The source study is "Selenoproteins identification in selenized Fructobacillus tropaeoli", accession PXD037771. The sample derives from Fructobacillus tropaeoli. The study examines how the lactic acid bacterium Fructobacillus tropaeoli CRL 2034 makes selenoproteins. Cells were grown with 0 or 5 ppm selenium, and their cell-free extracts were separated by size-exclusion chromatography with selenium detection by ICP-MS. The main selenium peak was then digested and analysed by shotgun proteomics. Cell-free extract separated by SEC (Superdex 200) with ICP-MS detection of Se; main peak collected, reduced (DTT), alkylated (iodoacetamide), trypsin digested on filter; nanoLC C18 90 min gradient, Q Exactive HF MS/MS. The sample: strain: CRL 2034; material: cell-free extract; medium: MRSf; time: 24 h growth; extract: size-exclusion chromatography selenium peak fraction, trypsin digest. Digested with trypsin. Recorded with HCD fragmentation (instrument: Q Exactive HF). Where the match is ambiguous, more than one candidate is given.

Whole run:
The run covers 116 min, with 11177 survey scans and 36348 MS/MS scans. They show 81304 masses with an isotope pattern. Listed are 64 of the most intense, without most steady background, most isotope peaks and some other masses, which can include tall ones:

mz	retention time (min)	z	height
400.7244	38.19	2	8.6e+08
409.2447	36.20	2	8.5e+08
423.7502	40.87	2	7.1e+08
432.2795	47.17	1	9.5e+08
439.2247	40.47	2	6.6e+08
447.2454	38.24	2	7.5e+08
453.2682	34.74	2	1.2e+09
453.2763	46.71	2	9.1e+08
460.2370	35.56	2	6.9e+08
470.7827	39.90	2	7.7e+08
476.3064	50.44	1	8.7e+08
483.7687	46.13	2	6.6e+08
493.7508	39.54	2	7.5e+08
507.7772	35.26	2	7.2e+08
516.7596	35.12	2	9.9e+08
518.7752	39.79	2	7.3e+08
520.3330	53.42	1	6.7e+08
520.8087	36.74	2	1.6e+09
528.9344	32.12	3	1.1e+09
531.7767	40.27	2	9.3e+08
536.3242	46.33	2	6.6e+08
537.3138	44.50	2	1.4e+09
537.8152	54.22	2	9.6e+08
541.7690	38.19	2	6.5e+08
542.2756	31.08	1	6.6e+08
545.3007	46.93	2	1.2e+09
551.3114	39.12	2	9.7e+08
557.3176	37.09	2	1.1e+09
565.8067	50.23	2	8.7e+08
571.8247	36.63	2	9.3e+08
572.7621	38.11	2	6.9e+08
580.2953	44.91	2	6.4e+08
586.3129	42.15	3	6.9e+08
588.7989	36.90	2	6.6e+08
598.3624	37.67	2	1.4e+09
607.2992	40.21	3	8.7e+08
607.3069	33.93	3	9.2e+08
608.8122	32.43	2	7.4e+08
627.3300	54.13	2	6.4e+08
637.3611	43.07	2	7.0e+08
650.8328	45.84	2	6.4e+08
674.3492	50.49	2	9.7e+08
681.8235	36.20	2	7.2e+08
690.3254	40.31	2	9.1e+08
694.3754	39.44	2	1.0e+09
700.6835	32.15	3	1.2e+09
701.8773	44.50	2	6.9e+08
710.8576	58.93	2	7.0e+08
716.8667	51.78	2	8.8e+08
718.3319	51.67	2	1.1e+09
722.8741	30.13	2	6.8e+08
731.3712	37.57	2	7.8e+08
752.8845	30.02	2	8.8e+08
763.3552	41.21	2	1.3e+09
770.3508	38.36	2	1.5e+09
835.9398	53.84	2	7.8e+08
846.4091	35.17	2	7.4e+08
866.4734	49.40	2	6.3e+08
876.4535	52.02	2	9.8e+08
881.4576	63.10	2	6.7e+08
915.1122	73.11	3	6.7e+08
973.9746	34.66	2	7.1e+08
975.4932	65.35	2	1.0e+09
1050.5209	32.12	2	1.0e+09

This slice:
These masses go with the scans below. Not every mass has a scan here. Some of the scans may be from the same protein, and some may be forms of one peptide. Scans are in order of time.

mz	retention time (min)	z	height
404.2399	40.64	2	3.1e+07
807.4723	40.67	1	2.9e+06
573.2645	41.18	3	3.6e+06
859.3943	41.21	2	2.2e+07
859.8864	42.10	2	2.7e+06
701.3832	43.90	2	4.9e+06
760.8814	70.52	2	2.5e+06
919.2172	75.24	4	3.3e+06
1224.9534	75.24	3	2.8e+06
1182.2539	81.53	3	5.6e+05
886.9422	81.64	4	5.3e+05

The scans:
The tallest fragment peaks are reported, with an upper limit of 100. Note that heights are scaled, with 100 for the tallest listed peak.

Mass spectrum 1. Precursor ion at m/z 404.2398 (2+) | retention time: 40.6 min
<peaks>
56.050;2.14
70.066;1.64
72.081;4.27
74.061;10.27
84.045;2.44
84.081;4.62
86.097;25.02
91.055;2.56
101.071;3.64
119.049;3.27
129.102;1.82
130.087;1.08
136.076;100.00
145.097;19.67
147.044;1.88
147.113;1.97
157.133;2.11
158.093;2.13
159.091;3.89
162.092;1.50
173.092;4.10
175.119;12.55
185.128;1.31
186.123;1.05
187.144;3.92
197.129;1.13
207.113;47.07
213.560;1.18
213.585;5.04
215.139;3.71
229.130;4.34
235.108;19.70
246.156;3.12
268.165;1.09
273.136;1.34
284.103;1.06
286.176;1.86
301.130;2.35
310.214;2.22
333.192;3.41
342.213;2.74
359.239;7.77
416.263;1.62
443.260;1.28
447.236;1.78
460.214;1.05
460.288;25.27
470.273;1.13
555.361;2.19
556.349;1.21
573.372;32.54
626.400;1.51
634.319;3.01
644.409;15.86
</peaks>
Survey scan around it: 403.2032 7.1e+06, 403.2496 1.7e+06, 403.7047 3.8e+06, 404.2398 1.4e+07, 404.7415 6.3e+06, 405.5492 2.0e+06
Top candidate: YALTLAR (almost certain, 99%)
From: Arginine--tRNA ligase (argS, A0ABM9MSD0)
Peak annotations: immonium T at 74.06, immonium L/I at 86.10, immonium Y at 136.08, AL-CO internal at 157.13, y1-NH3 at 158.09, y1 at 175.12, AL internal at 185.13, LT-CO internal at 187.14, LT-H2O internal at 197.13, a2 at 207.11, LT internal at 215.14, y2-NH3 at 229.13, b2 at 235.11, y2 at 246.16, ALT-H2O internal at 268.17, ALT internal at 286.18, y3-NH3 at 342.21, y3 at 359.24, y4-NH3 at 443.26, y4 at 460.29, y5-H2O at 555.36, y5-NH3 at 556.35, y5 at 573.37, y6-H2O at 626.40, y6 at 644.41

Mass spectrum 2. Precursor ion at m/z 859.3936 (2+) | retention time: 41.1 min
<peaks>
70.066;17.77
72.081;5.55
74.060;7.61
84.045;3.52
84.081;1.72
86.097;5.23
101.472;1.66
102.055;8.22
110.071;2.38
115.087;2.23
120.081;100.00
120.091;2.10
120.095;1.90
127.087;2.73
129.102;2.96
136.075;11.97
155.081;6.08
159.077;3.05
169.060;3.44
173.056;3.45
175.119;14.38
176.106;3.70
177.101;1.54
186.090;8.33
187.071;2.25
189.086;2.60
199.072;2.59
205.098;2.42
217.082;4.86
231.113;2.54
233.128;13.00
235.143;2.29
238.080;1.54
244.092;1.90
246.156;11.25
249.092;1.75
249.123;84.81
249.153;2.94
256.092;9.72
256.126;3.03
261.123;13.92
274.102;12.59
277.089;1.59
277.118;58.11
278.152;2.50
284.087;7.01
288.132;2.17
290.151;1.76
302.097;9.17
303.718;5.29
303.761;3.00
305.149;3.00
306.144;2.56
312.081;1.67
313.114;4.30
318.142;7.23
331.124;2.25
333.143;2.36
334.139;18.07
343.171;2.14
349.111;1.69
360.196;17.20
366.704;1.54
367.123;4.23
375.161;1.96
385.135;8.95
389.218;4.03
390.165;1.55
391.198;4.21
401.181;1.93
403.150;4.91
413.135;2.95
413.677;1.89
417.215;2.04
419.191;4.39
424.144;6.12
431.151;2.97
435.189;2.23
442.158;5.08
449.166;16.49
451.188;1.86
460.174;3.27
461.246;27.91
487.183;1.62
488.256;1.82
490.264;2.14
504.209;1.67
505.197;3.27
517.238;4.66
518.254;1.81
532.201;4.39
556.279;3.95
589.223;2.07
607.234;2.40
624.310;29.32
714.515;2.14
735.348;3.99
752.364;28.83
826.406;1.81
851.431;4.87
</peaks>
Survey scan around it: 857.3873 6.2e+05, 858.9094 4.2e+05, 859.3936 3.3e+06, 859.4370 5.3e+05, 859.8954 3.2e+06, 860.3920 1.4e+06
Top candidate: FEGDTGPYVQYTNAR (almost certain, 99%)
From: Arginine--tRNA ligase (argS, A0ABM9MSD0)
Peak annotations: immonium P at 70.07, immonium V at 72.08, immonium T at 74.06, immonium E-H2O at 84.05, immonium E at 102.06, immonium F at 120.08, GP-CO internal at 127.09, immonium Y at 136.08, GP internal at 155.08, TG internal at 159.08, EG-H2O internal at 169.06, GD internal at 173.06, y1 at 175.12, EG internal at 187.07, DT-CO internal at 189.09, DT-H2O internal at 199.07, DT internal at 217.08, PY-CO internal at 233.13, y2 at 246.16, a2 at 249.12, GDT-H2O internal at 256.09, PY internal at 261.12, GDT internal at 274.10, b2 at 277.12, EGD-H2O internal at 284.09, EGD internal at 302.10, a3 at 306.14, GPY internal at 318.14, GDTG internal at 331.12, b3 at 334.14, y3-NH3 at 343.17, y3 at 360.20, YVQ internal at 391.20, y7-H2O++ at 417.22, TGPY internal at 419.19, b4-H2O at 431.15, b4 at 449.17, y4 at 461.25, b5-H2O at 532.20, y9++ at 556.28, b6-H2O at 589.22, b6 at 607.23, y5 at 624.31, y6-NH3 at 735.35, y6 at 752.36, y7 at 851.43

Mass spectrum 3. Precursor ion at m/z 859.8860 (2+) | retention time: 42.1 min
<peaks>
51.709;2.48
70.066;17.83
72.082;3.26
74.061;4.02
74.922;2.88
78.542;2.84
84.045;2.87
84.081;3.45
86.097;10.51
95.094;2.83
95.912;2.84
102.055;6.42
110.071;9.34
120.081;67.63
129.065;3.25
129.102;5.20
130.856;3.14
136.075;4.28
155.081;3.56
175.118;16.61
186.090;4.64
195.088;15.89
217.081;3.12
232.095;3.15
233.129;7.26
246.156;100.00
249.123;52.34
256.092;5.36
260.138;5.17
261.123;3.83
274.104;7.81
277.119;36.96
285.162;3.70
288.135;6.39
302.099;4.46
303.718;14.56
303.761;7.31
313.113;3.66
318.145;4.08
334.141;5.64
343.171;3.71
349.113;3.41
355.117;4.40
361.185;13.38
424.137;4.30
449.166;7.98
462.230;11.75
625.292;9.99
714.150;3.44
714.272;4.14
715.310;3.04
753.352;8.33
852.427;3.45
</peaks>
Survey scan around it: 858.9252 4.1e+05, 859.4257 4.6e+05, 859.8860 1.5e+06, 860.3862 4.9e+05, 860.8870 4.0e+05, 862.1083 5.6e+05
Relative to scan 2, this peptide measures about 0.98 Da heavier. Recurring here: that scan's b2, b3, b4, y1 and y2. Moved by the same mass: that scan's y3 to 361.19, y4 to 462.23, y5 to 625.29, y6 to 753.35, y7 to 852.43.
Top candidate: FEGDTGPYVQYTN[Deamidated]AR (almost certain, 99%)
From: Arginine--tRNA ligase (argS, A0ABM9MSD0)
Peak annotations: immonium P at 70.07, immonium V at 72.08, immonium T at 74.06, immonium E-H2O at 84.05, immonium E at 102.06, immonium F at 120.08, immonium Y at 136.08, GP internal at 155.08, y1 at 175.12, DT internal at 217.08, PY-CO internal at 233.13, y2 at 246.16, a2 at 249.12, GDT-H2O internal at 256.09, PY internal at 261.12, GDT internal at 274.10, b2 at 277.12, EGD internal at 302.10, GPY internal at 318.15, b3 at 334.14, y3-H2O at 343.17, y3 at 361.19, b4 at 449.17, y4 at 462.23, y5 at 625.29, y6 at 753.35, y7 at 852.43

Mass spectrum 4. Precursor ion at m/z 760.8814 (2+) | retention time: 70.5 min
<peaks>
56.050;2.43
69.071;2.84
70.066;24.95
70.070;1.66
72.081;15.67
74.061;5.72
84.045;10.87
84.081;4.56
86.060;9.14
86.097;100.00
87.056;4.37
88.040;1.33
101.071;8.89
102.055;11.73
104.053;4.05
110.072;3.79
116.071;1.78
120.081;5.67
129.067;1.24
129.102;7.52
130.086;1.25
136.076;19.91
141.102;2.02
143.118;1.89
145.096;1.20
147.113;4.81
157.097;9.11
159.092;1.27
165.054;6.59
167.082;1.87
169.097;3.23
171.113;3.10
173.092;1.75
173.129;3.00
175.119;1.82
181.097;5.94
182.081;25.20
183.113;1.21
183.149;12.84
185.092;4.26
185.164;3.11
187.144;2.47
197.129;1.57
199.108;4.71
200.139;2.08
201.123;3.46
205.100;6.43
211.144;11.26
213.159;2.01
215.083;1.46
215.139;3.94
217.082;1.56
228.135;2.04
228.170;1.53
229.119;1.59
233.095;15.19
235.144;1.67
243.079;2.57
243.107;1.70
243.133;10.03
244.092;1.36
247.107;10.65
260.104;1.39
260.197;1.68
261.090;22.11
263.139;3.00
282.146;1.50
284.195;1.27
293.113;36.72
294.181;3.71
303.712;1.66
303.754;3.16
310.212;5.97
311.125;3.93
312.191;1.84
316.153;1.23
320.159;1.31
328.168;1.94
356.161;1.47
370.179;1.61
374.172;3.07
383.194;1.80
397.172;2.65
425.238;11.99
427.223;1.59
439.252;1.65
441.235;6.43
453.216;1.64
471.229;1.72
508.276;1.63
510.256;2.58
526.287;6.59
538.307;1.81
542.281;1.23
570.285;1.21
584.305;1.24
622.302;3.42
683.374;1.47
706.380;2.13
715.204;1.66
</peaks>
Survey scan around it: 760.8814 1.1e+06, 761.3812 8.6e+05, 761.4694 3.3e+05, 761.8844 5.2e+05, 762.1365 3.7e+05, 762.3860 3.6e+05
Top candidate: unidentified

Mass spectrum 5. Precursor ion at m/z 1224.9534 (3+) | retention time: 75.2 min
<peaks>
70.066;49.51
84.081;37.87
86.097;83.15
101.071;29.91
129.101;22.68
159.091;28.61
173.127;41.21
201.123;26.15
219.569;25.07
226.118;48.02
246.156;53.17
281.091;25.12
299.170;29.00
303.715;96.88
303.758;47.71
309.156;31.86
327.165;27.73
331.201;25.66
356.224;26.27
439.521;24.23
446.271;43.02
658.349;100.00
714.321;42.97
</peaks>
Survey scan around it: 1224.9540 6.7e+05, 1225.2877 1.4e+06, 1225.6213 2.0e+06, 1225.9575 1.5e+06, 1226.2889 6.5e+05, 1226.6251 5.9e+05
Top candidate: KAGVTVDEGQISLDDPQTWDIVTTLANFPDTVAR (about even, 60%)
From: Arginine--tRNA ligase (argS, A0ABM9MSD0), if the peptide is right
Peak annotations: immonium P at 70.07, immonium K-NH3 at 84.08, immonium L/I at 86.10, immonium Q at 101.07, immonium W at 159.09, y2 at 246.16, GQI internal at 299.17, PQT-H2O internal at 309.16, PQT internal at 327.17, b4 at 356.22, y4 at 446.27, y6 at 658.35

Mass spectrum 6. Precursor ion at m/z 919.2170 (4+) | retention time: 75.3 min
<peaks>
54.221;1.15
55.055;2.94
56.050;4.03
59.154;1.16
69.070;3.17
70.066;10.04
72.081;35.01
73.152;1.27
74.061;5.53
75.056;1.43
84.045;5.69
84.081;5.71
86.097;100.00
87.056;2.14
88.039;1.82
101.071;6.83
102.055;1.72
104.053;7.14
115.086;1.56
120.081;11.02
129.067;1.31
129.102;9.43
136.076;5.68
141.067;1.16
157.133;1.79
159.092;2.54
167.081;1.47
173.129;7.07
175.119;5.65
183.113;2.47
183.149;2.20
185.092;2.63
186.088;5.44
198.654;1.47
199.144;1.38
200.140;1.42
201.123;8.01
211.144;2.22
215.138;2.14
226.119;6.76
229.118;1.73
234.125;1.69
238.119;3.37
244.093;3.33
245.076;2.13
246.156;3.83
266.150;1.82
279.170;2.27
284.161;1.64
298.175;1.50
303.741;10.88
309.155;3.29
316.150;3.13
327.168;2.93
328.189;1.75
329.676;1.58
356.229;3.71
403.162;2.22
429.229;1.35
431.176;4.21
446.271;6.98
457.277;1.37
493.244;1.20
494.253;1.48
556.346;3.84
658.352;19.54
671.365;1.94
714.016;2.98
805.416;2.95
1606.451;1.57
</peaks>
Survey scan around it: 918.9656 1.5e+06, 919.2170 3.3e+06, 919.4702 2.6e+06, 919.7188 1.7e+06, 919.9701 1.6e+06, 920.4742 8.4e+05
Top candidate: KAGVTVDEGQISLDDPQTWDIVTTLANFPDTVAR via the M+1 peak (highly likely, 90%)
From: Arginine--tRNA ligase (argS, A0ABM9MSD0)
Peak annotations: immonium P at 70.07, immonium V at 72.08, immonium T at 74.06, immonium E-H2O at 84.05, immonium K-NH3 at 84.08, immonium L/I at 86.10, immonium N at 87.06, immonium D at 88.04, immonium Q at 101.07, immonium E at 102.06, b3-H2O++ at 120.08, AG internal at 129.07, immonium W at 159.09, VT-CO internal at 173.13, y1 at 175.12, b2-NH3 at 183.11, GQ internal at 186.09, b2 at 200.14, VT internal at 201.12, TL internal at 215.14, PQ internal at 226.12, LD internal at 229.12, DE internal at 245.08, y2 at 246.16, PQT-H2O internal at 309.16, TVD internal at 316.15, PQT internal at 327.17, DIV internal at 328.19, y6++ at 329.68, b4 at 356.23, TWD internal at 403.16, SLDD internal at 431.18, y4 at 446.27, b5 at 457.28, b10++ at 493.24, b6 at 556.35, y6 at 658.35, b7 at 671.37, y7 at 805.42

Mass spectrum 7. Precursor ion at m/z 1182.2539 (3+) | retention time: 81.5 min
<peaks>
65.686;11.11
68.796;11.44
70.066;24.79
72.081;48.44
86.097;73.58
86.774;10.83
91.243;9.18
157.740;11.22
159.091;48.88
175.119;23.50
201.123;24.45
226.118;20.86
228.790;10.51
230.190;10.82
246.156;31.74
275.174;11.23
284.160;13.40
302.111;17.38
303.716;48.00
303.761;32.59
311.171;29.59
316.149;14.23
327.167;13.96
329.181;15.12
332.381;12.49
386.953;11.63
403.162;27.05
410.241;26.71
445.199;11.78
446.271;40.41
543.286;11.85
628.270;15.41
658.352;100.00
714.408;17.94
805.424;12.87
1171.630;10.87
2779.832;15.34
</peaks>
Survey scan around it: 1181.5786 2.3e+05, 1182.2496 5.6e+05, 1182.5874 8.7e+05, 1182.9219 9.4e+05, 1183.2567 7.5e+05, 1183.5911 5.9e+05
Top candidate: AGVTVDEGQISLDDPQTWDIVTTLANFPDTVAR (about even, 60%)
From: Arginine--tRNA ligase (argS, A0ABM9MSD0), if the peptide is right
Peak annotations: immonium P at 70.07, immonium V at 72.08, immonium L/I at 86.10, immonium W at 159.09, y1 at 175.12, VT internal at 201.12, PQ internal at 226.12, y2 at 246.16, WD internal at 302.11, b4-H2O at 311.17, TVD internal at 316.15, PQT internal at 327.17, b4 at 329.18, TWD internal at 403.16, b5-H2O at 410.24, y4 at 446.27, b6 at 543.29, PQTWD internal at 628.27, y6 at 658.35, y7 at 805.42

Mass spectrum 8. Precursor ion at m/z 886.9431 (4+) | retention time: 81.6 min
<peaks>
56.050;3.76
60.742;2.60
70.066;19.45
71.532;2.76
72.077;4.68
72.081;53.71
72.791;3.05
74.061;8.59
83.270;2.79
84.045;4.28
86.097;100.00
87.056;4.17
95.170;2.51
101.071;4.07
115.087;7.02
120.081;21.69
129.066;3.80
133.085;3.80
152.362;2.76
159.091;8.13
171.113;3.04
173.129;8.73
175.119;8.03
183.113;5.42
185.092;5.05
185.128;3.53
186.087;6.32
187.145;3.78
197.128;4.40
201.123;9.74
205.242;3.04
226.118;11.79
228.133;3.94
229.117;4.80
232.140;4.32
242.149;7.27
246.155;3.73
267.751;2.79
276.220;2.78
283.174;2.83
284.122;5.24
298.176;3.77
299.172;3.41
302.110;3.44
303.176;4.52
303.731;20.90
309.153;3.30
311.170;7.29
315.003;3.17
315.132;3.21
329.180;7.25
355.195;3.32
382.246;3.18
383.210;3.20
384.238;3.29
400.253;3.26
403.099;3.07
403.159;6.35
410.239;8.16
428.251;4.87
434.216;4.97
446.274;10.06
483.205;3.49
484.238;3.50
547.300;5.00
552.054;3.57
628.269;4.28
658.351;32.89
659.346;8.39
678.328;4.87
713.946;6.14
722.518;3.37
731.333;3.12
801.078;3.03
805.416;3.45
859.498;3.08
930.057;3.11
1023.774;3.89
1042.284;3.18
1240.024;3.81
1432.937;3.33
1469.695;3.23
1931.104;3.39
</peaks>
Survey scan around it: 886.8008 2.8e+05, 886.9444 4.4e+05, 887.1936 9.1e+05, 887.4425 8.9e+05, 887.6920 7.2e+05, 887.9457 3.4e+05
Top candidate: AGVTVDEGQISLDDPQTWDIVTTLANFPDTVAR (highly likely, 90%)
From: Arginine--tRNA ligase (argS, A0ABM9MSD0)
Peak annotations: immonium P at 70.07, immonium V at 72.08, immonium T at 74.06, immonium E-H2O at 84.05, immonium L/I at 86.10, immonium N at 87.06, a2 at 101.07, immonium F at 120.08, b2 at 129.07, immonium W at 159.09, VA internal at 171.11, VT-CO internal at 173.13, y1 at 175.12, VT-H2O internal at 183.11, LA internal at 185.13, GQ internal at 186.09, VT internal at 201.12, PQ internal at 226.12, b3 at 228.13, LD internal at 229.12, QI internal at 242.15, y2 at 246.16, GQI internal at 299.17, b4-H2O at 311.17, EGQ internal at 315.13, b4 at 329.18, a5 at 400.25, TWD internal at 403.16, b5-H2O at 410.24, b5 at 428.25, y4 at 446.27, PDTVA internal at 484.24, PQTWD internal at 628.27, y6 at 658.35, y7 at 805.42

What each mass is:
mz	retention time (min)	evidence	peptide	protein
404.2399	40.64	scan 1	YALTLAR	argS
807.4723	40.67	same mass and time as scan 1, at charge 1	YALTLAR	argS
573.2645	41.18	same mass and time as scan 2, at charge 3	FEGDTGPYVQYTNAR	argS
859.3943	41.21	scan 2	FEGDTGPYVQYTNAR	argS
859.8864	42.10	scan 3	FEGDTGPYVQYTN[Deamidated]AR	argS
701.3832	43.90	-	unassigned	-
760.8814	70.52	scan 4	unassigned	-
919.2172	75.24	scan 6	KAGVTVDEGQISLDDPQTWDIVTTLANFPDTVAR via the M+1 peak	argS
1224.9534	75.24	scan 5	KAGVTVDEGQISLDDPQTWDIVTTLANFPDTVAR (uncertain)	argS, if the peptide is right
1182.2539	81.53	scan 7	AGVTVDEGQISLDDPQTWDIVTTLANFPDTVAR (uncertain)	argS, if the peptide is right
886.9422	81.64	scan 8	AGVTVDEGQISLDDPQTWDIVTTLANFPDTVAR	argS

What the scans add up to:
- Scans 1, 2, 3, 6 and 8: 4 peptides of Arginine--tRNA ligase (argS, A0ABM9MSD0). These scans cover residues 443-457, 464-497 and 510-516 of its 563 residues. Scans 5 and 7 may belong here too.